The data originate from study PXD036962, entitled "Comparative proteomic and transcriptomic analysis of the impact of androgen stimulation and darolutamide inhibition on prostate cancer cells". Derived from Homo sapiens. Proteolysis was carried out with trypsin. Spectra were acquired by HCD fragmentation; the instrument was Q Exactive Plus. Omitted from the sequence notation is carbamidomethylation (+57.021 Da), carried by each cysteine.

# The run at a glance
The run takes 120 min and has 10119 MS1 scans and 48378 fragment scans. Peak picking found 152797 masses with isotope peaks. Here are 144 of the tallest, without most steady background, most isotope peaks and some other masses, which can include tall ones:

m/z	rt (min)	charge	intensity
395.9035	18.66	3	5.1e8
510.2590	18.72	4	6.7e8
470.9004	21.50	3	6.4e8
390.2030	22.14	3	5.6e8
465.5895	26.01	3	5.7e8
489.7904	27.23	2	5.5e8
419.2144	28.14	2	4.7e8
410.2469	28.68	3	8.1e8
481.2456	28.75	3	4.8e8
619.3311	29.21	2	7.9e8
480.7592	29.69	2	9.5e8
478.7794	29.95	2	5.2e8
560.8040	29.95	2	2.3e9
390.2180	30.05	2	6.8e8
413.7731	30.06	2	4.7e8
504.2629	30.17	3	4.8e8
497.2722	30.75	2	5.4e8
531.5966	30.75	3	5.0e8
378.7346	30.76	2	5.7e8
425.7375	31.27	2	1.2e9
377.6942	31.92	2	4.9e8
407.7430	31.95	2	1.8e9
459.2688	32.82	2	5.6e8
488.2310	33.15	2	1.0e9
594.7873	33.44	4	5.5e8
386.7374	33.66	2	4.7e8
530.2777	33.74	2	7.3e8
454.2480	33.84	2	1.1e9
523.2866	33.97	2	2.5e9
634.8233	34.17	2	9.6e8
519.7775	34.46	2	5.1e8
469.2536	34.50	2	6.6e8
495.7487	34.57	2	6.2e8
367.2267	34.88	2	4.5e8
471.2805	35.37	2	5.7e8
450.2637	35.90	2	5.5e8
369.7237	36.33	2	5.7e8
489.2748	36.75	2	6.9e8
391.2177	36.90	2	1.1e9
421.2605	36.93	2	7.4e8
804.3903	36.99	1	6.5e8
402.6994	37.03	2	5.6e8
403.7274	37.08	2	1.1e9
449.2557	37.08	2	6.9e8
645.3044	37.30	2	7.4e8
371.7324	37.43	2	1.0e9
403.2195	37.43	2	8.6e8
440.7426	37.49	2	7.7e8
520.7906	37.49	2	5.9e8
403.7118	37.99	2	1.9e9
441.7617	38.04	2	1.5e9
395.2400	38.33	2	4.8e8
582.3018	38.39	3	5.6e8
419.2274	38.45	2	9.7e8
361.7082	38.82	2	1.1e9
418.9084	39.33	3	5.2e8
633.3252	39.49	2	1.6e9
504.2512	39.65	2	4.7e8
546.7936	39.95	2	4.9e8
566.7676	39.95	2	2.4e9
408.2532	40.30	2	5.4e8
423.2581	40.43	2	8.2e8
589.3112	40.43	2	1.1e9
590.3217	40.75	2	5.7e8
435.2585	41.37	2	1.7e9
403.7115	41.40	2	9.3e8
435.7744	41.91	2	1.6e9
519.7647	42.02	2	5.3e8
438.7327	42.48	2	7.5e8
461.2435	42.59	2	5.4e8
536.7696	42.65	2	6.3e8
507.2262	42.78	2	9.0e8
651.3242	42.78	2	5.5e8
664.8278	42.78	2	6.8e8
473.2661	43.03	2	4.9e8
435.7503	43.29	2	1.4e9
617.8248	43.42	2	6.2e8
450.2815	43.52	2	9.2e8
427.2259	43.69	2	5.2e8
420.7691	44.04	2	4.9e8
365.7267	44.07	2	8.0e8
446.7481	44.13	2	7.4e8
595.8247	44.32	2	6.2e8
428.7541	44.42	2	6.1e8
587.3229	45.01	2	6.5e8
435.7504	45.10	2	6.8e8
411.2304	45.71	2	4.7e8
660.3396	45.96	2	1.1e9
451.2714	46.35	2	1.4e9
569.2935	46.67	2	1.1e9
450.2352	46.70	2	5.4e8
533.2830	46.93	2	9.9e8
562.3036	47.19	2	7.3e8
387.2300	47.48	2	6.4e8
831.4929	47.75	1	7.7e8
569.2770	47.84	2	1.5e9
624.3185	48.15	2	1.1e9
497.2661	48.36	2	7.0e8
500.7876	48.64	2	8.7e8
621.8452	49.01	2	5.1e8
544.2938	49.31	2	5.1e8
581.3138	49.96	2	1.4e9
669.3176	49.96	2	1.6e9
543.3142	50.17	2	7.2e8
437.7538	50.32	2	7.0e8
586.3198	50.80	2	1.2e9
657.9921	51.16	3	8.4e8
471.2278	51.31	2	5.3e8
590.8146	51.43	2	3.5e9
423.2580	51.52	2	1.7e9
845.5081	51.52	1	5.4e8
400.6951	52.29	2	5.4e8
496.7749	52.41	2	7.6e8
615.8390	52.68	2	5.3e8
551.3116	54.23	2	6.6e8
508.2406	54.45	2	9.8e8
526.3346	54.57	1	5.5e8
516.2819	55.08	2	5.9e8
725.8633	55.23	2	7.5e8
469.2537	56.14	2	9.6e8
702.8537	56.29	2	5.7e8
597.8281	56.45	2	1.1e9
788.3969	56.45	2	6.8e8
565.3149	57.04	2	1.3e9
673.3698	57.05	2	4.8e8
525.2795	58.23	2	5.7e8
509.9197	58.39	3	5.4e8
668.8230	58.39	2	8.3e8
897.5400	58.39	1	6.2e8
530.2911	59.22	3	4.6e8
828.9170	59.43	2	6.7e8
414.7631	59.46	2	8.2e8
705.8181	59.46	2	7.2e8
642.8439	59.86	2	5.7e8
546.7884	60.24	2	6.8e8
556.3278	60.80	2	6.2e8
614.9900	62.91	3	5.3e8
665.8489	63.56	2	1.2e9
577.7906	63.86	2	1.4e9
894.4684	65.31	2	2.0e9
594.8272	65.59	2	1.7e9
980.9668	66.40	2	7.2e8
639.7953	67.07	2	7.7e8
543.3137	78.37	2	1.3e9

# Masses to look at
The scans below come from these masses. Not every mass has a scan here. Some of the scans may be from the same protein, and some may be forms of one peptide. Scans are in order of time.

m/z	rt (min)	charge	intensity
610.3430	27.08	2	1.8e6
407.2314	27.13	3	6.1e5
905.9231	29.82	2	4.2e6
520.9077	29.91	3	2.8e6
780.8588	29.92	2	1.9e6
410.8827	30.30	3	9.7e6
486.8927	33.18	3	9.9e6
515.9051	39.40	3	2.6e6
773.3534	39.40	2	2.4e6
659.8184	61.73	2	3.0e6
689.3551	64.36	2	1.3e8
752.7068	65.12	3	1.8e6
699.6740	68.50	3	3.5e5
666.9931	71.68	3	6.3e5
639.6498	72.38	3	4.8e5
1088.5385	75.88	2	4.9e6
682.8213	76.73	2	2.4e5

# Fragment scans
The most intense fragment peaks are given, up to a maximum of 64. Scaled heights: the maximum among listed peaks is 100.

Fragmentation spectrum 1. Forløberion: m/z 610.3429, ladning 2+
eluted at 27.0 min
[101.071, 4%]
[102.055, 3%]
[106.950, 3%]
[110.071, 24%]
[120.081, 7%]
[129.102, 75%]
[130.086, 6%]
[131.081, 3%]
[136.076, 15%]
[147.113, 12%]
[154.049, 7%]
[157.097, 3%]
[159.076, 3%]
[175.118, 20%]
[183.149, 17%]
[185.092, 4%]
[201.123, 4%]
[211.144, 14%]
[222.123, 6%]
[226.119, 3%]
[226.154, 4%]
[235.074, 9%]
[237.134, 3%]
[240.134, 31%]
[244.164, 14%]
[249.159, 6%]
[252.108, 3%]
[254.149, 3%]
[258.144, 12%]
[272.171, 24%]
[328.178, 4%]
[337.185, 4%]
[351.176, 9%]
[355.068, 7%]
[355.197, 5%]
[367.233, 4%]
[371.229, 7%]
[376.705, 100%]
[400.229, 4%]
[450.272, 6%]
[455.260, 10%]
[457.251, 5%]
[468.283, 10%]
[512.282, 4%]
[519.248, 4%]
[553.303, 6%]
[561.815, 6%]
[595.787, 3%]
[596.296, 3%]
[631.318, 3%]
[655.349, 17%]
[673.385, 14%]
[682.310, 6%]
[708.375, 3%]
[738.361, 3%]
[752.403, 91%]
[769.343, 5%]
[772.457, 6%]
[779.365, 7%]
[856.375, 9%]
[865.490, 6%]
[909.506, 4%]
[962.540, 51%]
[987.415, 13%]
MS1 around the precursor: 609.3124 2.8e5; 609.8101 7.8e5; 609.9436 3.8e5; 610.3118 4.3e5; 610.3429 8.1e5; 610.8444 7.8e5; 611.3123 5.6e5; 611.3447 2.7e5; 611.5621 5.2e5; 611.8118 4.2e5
Sequences that fit:
- EKPLPPTPGQR [99%]
Source protein: WAS/WASL-interacting protein family member 2 (WIPF2, Q8TF74)
Assignments: 175.118 [y1]; 457.251 [y4]; 655.349 [y6]; 328.178 [y6^2]; 752.403 [y7]; 376.705 [y7^2]; 865.490 [y8]; 962.540 [y9]; 258.144 [b2]; 355.197 [b3]; 468.283 [b4]; 240.134 [b2-18]; 337.185 [b3-18]; 450.272 [b4-18]; 102.055 [a1]; 183.149 [internal PL-28]; 211.144 [internal PL]; 226.154 [internal KP]; 101.071 [imm Q]
Likely also present: SM(ox)MSSYSAADR (2+), giving 235.074 [b2]; 519.248 [y5]; 682.310 [y6]; 769.343 [y7]; 856.375 [y8]; 987.415 [y9]

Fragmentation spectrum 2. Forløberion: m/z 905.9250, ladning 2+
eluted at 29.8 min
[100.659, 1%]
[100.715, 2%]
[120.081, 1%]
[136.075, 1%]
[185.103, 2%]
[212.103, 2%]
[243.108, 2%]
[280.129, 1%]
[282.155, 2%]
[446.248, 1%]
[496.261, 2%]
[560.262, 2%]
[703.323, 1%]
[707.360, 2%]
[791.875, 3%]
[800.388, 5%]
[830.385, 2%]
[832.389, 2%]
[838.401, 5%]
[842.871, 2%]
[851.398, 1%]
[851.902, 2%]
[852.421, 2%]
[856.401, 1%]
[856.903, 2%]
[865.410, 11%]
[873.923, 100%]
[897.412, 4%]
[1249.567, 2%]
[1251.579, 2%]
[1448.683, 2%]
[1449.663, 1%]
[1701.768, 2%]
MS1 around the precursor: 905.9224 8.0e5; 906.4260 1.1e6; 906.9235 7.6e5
Sequences that fit: not identified

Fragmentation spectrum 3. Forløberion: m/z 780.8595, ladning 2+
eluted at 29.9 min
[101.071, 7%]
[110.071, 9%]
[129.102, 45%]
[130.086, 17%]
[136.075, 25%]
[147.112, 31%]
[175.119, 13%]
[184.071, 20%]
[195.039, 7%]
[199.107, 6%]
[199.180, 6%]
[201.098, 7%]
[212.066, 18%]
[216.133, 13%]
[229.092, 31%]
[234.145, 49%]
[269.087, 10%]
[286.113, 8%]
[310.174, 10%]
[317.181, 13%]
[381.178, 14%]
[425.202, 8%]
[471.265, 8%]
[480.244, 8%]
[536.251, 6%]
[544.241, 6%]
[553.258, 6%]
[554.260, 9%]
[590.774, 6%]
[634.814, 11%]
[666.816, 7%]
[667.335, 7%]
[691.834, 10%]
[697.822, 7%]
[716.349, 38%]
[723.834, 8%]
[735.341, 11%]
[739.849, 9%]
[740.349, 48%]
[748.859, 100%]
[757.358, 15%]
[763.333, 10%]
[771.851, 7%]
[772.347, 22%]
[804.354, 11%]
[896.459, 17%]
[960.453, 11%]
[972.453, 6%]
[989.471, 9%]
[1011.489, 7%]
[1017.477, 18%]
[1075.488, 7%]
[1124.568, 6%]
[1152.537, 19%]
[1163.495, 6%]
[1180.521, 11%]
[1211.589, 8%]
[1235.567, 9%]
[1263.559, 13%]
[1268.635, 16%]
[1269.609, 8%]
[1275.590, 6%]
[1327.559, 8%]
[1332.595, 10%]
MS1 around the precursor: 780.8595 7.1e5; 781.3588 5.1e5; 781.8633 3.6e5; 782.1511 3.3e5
Sequences that fit:
- NNGSLDRPYYM(ox)SK [99%]
Source protein: Choline transporter-like protein 4 (SLC44A4, Q53GD3)
Assignments: 147.112 [y1]; 234.145 [y2]; 381.178 [y3]; 544.241 [y4]; 804.354 [y6]; 960.453 [y7]; 1075.488 [y8]; 1275.590 [y10]; 666.816 [y11^2]; 723.834 [y12^2]; 229.092 [b2]; 286.113 [b3]; 757.358 [b7]; 1017.477 [b9]; 1180.521 [b10]; 590.774 [b10^2]; 1327.559 [b11]; 129.102 [y1-18]; 130.086 [y1-17]; 216.133 [y2-18]; 317.181 [y3-64]; 480.244 [y4-64]; 896.459 [y7-64]; 1011.489 [y8-64]; 1124.568 [y9-64]; 634.814 [y11-64^2]; 691.834 [y12-64^2]; 212.066 [b2-17]; 269.087 [b3-17]; 1163.495 [b10-17]; 201.098 [a2]; 989.471 [a9]; 1152.537 [a10]; 748.859 [p-64^2]; 771.851 [p-18^2]; 772.347 [p-17^2]; 136.075 [imm Y]

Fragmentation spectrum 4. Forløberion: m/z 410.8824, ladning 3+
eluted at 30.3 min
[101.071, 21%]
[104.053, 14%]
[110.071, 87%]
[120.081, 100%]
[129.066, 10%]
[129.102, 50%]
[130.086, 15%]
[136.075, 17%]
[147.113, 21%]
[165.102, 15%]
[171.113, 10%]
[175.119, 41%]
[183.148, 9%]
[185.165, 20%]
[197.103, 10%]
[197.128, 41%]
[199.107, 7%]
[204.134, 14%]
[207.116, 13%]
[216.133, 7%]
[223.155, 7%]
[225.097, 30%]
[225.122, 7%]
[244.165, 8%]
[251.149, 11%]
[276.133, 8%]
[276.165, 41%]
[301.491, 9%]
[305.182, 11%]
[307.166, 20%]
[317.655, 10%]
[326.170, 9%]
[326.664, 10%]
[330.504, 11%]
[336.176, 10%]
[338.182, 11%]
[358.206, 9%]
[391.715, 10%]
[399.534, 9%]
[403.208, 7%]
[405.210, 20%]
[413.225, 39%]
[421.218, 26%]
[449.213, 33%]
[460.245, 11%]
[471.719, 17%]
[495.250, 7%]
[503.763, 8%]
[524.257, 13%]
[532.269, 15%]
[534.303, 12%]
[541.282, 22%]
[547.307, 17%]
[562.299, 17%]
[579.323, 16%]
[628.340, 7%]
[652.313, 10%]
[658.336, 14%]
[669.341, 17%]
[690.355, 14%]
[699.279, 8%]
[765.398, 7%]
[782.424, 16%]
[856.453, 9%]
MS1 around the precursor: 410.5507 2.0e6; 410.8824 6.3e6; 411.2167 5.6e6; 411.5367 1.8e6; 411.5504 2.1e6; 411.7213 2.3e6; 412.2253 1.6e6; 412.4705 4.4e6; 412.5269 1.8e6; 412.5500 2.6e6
Sequences that fit:
- (pyro)-QLSHLQQHTR [99%]
Source protein: Zinc finger protein 384 (ZNF384, Q8TF68) (or a close relative)
Assignments: 175.119 [y1]; 276.165 [y2]; 413.225 [y3]; 207.116 [y3^2]; 541.282 [y4]; 669.341 [y5]; 782.424 [y6]; 391.715 [y6^2]; 460.245 [y7^2]; 307.166 [y7^3]; 503.763 [y8^2]; 336.176 [y8^3]; 225.122 [b2]; 449.213 [b4]; 562.299 [b5]; 690.355 [b6]; 524.257 [y4-17]; 652.313 [y5-17]; 326.170 [y5-18^2]; 326.664 [y5-17^2]; 765.398 [y6-17]; 495.250 [y8-17^2]; 197.128 [a2]; 421.218 [a4]; 534.303 [a5]; 405.210 [p-17^3]; 197.103 [internal SH-28]; 223.155 [internal HL-28]; 225.097 [internal SH]; 251.149 [internal HL]; 338.182 [internal LSH]; 101.071 [imm Q]; 110.071 [imm H]

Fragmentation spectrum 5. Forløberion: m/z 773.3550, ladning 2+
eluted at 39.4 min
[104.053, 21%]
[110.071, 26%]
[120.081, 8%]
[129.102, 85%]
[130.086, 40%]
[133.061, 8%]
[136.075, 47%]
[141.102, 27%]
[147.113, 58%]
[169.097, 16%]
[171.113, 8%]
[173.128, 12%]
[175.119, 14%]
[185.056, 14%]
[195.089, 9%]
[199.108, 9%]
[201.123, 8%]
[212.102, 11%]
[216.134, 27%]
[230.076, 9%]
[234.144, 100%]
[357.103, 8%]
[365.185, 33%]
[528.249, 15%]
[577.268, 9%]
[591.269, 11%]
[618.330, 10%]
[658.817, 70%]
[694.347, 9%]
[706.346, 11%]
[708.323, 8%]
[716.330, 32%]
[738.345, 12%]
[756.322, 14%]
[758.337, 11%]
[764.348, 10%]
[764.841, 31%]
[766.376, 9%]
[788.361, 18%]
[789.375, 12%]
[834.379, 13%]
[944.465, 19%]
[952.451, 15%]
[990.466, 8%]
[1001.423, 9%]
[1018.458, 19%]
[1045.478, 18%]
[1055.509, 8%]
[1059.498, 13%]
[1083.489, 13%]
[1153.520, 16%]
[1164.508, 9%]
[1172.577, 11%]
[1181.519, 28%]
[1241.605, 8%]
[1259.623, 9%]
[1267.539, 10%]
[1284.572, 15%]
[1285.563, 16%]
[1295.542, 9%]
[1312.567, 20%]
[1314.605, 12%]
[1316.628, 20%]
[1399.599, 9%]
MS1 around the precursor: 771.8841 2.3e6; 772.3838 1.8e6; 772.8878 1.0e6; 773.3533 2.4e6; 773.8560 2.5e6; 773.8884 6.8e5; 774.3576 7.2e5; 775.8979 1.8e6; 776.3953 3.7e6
Compared with scan 3, this peptide measures about 15.01 Da lighter. Recurring here: that scan's y1 and y2. Moved by the same mass, divided by the ion's charge: that scan's b11 to 1312.567, y12^2 to 716.330.
Sequences that fit:
- NN(deam)GSLDRPYYMSK [99%]
Source protein: Choline transporter-like protein 4 (SLC44A4, Q53GD3)
Assignments: 147.113 [y1]; 234.144 [y2]; 365.185 [y3]; 528.249 [y4]; 788.361 [y6]; 944.465 [y7]; 1059.498 [y8]; 1172.577 [y9]; 1316.628 [y11]; 658.817 [y11^2]; 716.330 [y12^2]; 230.076 [b2]; 758.337 [b7]; 1018.458 [b9]; 1181.519 [b10]; 591.269 [b10^2]; 1312.567 [b11]; 1399.599 [b12]; 129.102 [y1-18]; 130.086 [y1-17]; 216.134 [y2-18]; 1241.605 [y10-18]; 357.103 [b4-17]; 1001.423 [b9-17]; 1164.508 [b10-17]; 1295.542 [b11-17]; 990.466 [a9]; 1153.520 [a10]; 1284.572 [a11]; 764.348 [p-18^2]; 764.841 [p-17^2]; 173.128 [internal SL-28]; 201.123 [internal SL]; 104.053 [imm M]; 136.075 [imm Y]

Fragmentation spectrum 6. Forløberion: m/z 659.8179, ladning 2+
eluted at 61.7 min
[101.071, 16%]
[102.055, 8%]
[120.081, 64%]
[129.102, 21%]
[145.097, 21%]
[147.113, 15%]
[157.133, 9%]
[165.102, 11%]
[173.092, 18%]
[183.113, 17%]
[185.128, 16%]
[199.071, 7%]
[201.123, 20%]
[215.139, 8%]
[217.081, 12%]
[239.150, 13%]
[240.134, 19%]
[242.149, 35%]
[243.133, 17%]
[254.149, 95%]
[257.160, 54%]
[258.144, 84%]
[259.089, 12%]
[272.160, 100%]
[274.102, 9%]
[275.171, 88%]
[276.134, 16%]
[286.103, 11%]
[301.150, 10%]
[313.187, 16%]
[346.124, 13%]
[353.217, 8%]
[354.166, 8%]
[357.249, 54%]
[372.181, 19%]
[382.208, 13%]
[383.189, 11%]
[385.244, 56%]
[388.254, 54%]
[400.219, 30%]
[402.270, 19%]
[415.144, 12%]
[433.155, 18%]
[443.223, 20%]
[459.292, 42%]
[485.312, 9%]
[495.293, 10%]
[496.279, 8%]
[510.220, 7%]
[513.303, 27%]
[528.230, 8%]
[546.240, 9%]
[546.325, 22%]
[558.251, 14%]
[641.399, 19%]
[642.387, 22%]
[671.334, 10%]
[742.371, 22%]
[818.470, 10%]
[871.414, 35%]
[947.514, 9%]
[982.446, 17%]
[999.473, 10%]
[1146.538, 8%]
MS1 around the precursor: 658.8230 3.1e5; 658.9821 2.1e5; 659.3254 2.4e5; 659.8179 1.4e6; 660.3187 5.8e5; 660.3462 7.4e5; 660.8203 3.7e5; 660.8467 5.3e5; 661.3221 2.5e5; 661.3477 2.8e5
Sequences that fit:
- TAFQEALDAAGD(-h2o)K [90%]
Source protein: Thioredoxin (TXN, P10599)
Assignments: 147.113 [y1]; 301.150 [y3]; 443.223 [y5]; 558.251 [y6]; 671.334 [y7]; 742.371 [y8]; 871.414 [y9]; 999.473 [y10]; 1146.538 [y11]; 173.092 [b2]; 129.102 [y1-18]; 982.446 [y10-17]; 145.097 [a2]; 101.071 [imm Q]; 102.055 [imm E]; 120.081 [imm F]

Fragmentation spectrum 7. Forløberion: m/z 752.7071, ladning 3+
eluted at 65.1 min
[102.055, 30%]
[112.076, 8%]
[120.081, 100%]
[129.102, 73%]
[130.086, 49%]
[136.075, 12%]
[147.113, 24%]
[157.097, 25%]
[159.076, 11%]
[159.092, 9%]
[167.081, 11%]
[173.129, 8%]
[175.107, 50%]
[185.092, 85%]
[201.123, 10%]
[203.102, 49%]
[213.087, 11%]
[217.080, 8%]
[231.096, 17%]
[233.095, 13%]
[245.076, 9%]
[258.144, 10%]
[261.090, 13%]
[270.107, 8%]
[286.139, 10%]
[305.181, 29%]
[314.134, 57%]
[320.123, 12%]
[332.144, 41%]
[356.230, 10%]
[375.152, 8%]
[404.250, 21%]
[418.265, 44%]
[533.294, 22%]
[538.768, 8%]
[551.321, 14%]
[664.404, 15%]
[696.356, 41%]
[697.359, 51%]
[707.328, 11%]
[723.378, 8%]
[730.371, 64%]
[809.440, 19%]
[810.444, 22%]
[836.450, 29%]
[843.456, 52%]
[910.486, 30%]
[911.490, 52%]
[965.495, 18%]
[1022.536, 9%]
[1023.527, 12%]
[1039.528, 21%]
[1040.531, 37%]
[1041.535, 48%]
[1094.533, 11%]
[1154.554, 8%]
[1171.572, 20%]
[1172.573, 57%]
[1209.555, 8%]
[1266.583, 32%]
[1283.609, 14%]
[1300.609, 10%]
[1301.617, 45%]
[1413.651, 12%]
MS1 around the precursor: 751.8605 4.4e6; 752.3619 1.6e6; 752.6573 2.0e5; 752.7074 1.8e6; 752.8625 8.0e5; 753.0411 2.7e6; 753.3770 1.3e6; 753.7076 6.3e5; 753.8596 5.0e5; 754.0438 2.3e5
Sequences that fit:
- KVQSTADIFGDEEGDLFKEK [99%]
Source protein: WASH complex subunit 2A (WASHC2A, Q641Q2) (or a close relative)
Assignments: 147.113 [y1]; 404.250 [y3]; 551.321 [y4]; 664.404 [y5]; 836.450 [y7]; 965.495 [y8]; 1094.533 [y9]; 1209.555 [y10]; 1266.583 [y11]; 1413.651 [y12]; 707.328 [y12^2]; 356.230 [b3]; 730.371 [b7]; 843.456 [b8]; 129.102 [y1-18]; 130.086 [y1-17]; 258.144 [y2-18]; 538.768 [y9-18^2]; 286.139 [internal GDL]; 320.123 [internal FGD]; 375.152 [internal STAD]; 102.055 [imm E]; 120.081 [imm F]
Likely also present: TTEMETIYDLGTK (2+), giving 203.102 [b2]; 305.181 [y3]; 332.144 [b3]; 418.265 [y4]; 533.294 [y5]; 696.356 [y6]; 809.440 [y7]; 910.486 [y8]; 1039.528 [y9]

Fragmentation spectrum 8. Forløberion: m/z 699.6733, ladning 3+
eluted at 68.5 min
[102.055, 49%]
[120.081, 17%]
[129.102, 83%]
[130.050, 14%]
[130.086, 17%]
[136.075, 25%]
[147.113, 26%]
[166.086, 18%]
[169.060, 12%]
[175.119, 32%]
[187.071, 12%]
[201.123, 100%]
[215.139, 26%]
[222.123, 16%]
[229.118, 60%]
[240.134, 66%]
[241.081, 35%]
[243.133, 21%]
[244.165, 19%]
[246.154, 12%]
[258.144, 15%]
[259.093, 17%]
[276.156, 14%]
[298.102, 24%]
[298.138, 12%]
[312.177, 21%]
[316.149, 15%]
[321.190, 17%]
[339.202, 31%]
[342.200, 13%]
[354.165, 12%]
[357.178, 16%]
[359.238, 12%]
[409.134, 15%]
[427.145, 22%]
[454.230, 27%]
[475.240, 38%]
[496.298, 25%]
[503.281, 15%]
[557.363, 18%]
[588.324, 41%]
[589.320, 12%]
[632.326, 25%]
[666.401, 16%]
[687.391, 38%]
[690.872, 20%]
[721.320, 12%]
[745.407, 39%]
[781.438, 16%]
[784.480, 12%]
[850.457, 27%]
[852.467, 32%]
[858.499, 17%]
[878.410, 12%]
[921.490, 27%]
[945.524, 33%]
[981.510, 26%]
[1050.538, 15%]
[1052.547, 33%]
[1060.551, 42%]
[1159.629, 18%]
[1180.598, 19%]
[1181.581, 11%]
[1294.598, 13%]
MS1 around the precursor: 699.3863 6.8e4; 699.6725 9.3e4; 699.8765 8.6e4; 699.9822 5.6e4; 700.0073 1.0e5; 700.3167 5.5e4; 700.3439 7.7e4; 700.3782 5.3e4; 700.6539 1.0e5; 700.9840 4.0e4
Sequences that fit:
- DLLSGAACEQAEADAVHLAR [99%]
Source protein: Ras-related protein Rab-36 (RAB36, O95755)
Assignments: 175.119 [y1]; 246.154 [y2]; 359.238 [y3]; 496.298 [y4]; 666.401 [y6]; 781.438 [y7]; 852.467 [y8]; 981.510 [y9]; 1052.547 [y10]; 1180.598 [y11]; 878.410 [y17^2]; 229.118 [b2]; 342.200 [b3]; 201.123 [a2]; 240.134 [internal LSG-18]; 258.144 [internal LSG]; 357.178 [internal ADAV]; 102.055 [imm E]
Likely also present: EGEELVM(ox)DEEAYVLYHR (3+), giving 187.071 [b2]; 312.177 [y2]; 475.240 [y3]; 588.324 [y4]; 687.391 [y5]; 850.457 [y6]; 921.490 [y7]; 1050.538 [y8]; 1294.598 [y10]

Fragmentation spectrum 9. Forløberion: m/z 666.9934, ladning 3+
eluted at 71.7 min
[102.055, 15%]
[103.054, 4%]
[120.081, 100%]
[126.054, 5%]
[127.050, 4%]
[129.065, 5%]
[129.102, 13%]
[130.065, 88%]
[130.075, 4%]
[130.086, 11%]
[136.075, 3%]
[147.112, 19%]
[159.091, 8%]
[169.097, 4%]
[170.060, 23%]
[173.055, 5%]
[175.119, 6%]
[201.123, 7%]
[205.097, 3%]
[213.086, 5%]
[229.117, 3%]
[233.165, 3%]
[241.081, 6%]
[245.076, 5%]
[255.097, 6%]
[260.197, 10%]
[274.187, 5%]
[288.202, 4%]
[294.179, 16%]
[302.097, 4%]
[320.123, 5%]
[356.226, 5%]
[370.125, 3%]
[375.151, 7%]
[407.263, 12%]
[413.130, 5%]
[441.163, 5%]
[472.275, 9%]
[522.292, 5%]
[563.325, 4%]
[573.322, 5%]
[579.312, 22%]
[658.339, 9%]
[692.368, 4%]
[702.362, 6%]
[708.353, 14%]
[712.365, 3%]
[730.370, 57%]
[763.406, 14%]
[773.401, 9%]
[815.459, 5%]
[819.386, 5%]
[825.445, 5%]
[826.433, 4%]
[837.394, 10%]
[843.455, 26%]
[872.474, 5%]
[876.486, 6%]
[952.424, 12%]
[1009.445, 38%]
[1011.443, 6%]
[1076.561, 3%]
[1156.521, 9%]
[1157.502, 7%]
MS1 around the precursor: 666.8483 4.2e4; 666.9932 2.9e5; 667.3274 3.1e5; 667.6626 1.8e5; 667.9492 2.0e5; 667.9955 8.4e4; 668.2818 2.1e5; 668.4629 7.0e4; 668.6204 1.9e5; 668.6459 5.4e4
Compared with scan 7, this peptide measures about 257.14 Da lighter. Recurring here: that scan's b3, b7, b8 and y1. Moved by the same mass: scan 7's y4 to 294.179 (y2 here), y5 to 407.263 (y3 here), y7 to 579.312 (y5 here), y8 to 708.353 (y6 here), y9 to 837.394 (y7 here).
Sequences that fit:
- KVQSTADIFGDEEGDLFK [99%]
Source protein: WASH complex subunit 2A (WASHC2A, Q641Q2) (or a close relative)
Assignments: 147.112 [y1]; 294.179 [y2]; 407.263 [y3]; 522.292 [y4]; 579.312 [y5]; 708.353 [y6]; 837.394 [y7]; 952.424 [y8]; 1009.445 [y9]; 1156.521 [y10]; 356.226 [b3]; 730.370 [b7]; 843.455 [b8]; 129.102 [y1-18]; 130.086 [y1-17]; 819.386 [y7-18]; 712.365 [b7-18]; 825.445 [b8-18]; 826.433 [b8-17]; 815.459 [a8]; 173.055 [internal GD]; 201.123 [internal DI-28]; 205.097 [internal FG]; 229.117 [internal DI]; 245.076 [internal DE]; 302.097 [internal GDE]; 320.123 [internal FGD]; 375.151 [internal STAD]; 102.055 [imm E]; 120.081 [imm F]
Likely also present: QEEALAEFLQR (2+), giving 175.119 [y1]; 563.325 [y4]; 692.368 [y5]; 763.406 [y6]; 876.486 [y7]

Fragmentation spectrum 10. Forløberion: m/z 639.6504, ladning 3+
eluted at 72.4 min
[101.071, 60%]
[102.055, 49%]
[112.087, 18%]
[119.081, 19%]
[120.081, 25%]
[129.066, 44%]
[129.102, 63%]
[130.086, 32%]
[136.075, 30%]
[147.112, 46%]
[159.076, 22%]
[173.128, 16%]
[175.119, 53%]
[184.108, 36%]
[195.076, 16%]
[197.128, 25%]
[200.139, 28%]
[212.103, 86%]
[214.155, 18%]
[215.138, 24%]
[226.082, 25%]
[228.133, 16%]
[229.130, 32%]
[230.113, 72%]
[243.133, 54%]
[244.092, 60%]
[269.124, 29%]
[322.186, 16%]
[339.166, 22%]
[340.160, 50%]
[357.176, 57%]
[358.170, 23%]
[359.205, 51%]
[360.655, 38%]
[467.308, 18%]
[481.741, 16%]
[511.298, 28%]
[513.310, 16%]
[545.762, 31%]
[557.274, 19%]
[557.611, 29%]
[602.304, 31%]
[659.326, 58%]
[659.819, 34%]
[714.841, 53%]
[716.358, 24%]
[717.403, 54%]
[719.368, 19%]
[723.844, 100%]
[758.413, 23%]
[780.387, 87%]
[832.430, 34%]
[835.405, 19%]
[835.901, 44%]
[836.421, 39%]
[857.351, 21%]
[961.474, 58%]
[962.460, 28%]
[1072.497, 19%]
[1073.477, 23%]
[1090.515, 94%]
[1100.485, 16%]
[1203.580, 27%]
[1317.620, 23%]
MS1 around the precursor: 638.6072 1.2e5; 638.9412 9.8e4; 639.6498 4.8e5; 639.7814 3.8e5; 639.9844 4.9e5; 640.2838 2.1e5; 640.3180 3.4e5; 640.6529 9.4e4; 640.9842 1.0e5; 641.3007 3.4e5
Sequences that fit:
- AGTQIENIEEDFRN(-nh3)GLK [70%]
Source protein: Alpha-actinin-2 (ACTN2, P35609) (or a close relative), if the peptide is right
Assignments: 147.112 [y1]; 717.403 [y6]; 359.205 [y6^2]; 832.430 [y7]; 961.474 [y8]; 1090.515 [y9]; 545.762 [y9^2]; 602.304 [y10^2]; 659.326 [y11^2]; 723.844 [y12^2]; 780.387 [y13^2]; 129.066 [b2]; 230.113 [b3]; 358.170 [b4]; 129.102 [y1-18]; 130.086 [y1-17]; 1072.497 [y9-18]; 714.841 [y12-18^2]; 835.405 [y14-18^2]; 835.901 [y14-17^2]; 212.103 [b3-18]; 340.160 [b4-18]; 101.071 [a2]; 159.076 [internal GT]; 200.139 [internal NI-28]; 215.138 [internal IE-28]; 226.082 [internal EN-18]; 228.133 [internal NI]; 243.133 [internal IE]; 244.092 [internal EN]; 339.166 [internal IEN-18]; 357.176 [internal IEN]; 102.055 [imm E]; 112.087 [imm R-17]; 120.081 [imm F]

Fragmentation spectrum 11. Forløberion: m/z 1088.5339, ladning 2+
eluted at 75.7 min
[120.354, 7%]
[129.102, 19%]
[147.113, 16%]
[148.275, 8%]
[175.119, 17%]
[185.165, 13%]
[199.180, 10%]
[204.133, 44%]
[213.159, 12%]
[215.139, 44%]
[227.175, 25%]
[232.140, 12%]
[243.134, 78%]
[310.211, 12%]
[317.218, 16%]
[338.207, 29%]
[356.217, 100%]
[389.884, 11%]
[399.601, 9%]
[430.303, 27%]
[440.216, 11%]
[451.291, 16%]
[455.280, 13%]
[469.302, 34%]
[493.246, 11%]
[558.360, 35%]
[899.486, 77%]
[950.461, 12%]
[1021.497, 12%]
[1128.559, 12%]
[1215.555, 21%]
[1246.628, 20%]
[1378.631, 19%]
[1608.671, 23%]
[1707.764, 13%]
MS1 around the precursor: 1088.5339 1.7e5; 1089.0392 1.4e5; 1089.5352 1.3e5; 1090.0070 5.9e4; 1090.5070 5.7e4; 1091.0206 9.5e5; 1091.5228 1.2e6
Sequences that fit:
- EIILVDDYSNDPEDGALLGK [99%]
Source protein: Polypeptide N-acetylgalactosaminyltransferase 2 (GALNT2, Q10471)
Assignments: 147.113 [y1]; 204.133 [y2]; 317.218 [y3]; 430.303 [y4]; 558.360 [y6]; 899.486 [y9]; 1128.559 [y11]; 1378.631 [y13]; 1707.764 [y16]; 243.134 [b2]; 356.217 [b3]; 469.302 [b4]; 129.102 [y1-18]; 338.207 [b3-18]; 451.291 [b4-18]; 215.139 [a2]; 185.165 [internal LV-28]; 199.180 [internal II-28]; 213.159 [internal LV]; 227.175 [internal II]

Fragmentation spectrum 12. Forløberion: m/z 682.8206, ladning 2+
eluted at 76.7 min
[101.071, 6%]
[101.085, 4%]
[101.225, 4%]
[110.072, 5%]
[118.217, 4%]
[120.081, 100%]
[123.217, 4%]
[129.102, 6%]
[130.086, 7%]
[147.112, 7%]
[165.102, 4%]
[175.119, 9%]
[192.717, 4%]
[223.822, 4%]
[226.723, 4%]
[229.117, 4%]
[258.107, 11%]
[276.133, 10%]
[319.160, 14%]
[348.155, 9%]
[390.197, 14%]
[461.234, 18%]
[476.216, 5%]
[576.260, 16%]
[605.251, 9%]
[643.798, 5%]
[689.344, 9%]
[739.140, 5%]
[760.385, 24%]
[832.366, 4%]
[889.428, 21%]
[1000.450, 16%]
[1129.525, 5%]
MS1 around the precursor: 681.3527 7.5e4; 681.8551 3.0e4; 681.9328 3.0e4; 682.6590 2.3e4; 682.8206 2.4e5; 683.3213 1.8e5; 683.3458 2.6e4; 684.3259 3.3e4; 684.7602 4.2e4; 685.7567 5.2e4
Sequences that fit:
- (fo)-TAFQEALDAAGDK [90%]
Source protein: Thioredoxin (TXN, P10599)
Assignments: 147.112 [y1]; 319.160 [y3]; 390.197 [y4]; 461.234 [y5]; 576.260 [y6]; 689.344 [y7]; 760.385 [y8]; 889.428 [y9]; 348.155 [b3]; 476.216 [b4]; 605.251 [b5]; 129.102 [y1-18]; 130.086 [y1-17]; 1000.450 [y10-17]; 229.117 [internal LD]; 258.107 [internal QE]; 276.133 [internal FQ]; 101.071 [imm Q]; 120.081 [imm F]

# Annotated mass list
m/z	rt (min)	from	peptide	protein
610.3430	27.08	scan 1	EKPLPPTPGQR	WIPF2
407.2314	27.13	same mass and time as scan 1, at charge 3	EKPLPPTPGQR	WIPF2
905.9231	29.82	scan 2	unassigned	-
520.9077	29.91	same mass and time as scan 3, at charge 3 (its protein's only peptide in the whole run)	NNGSLDRPYYM(ox)SK	SLC44A4 (rests on one peptide)
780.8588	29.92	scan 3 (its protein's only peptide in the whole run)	NNGSLDRPYYM(ox)SK	SLC44A4 (rests on one peptide)
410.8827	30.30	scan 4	(pyro)-QLSHLQQHTR	ZNF384 (or a close relative)
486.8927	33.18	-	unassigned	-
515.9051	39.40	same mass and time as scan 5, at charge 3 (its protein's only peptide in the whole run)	NN(deam)GSLDRPYYMSK	SLC44A4 (rests on one peptide)
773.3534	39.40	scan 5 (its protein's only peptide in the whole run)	NN(deam)GSLDRPYYMSK	SLC44A4 (rests on one peptide)
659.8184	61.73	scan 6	TAFQEALDAAGD(-h2o)K	TXN
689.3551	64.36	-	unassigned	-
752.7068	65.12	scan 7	KVQSTADIFGDEEGDLFKEK	WASHC2A (or a close relative)
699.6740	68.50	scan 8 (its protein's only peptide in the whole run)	DLLSGAACEQAEADAVHLAR	RAB36 (rests on one peptide)
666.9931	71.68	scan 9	KVQSTADIFGDEEGDLFK	WASHC2A (or a close relative)
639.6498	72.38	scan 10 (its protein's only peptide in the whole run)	AGTQIENIEEDFRN(-nh3)GLK (uncertain)	ACTN2 (or a close relative), if the peptide is right (rests on one peptide)
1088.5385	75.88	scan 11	EIILVDDYSNDPEDGALLGK	GALNT2
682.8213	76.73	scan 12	(fo)-TAFQEALDAAGDK	TXN

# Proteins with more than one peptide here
- Scans 7 and 9: 2 peptides of WASH complex subunit 2A (WASHC2A, Q641Q2). These scans cover residues 475-494 of its 1341 residues. Each could also come from a close relative.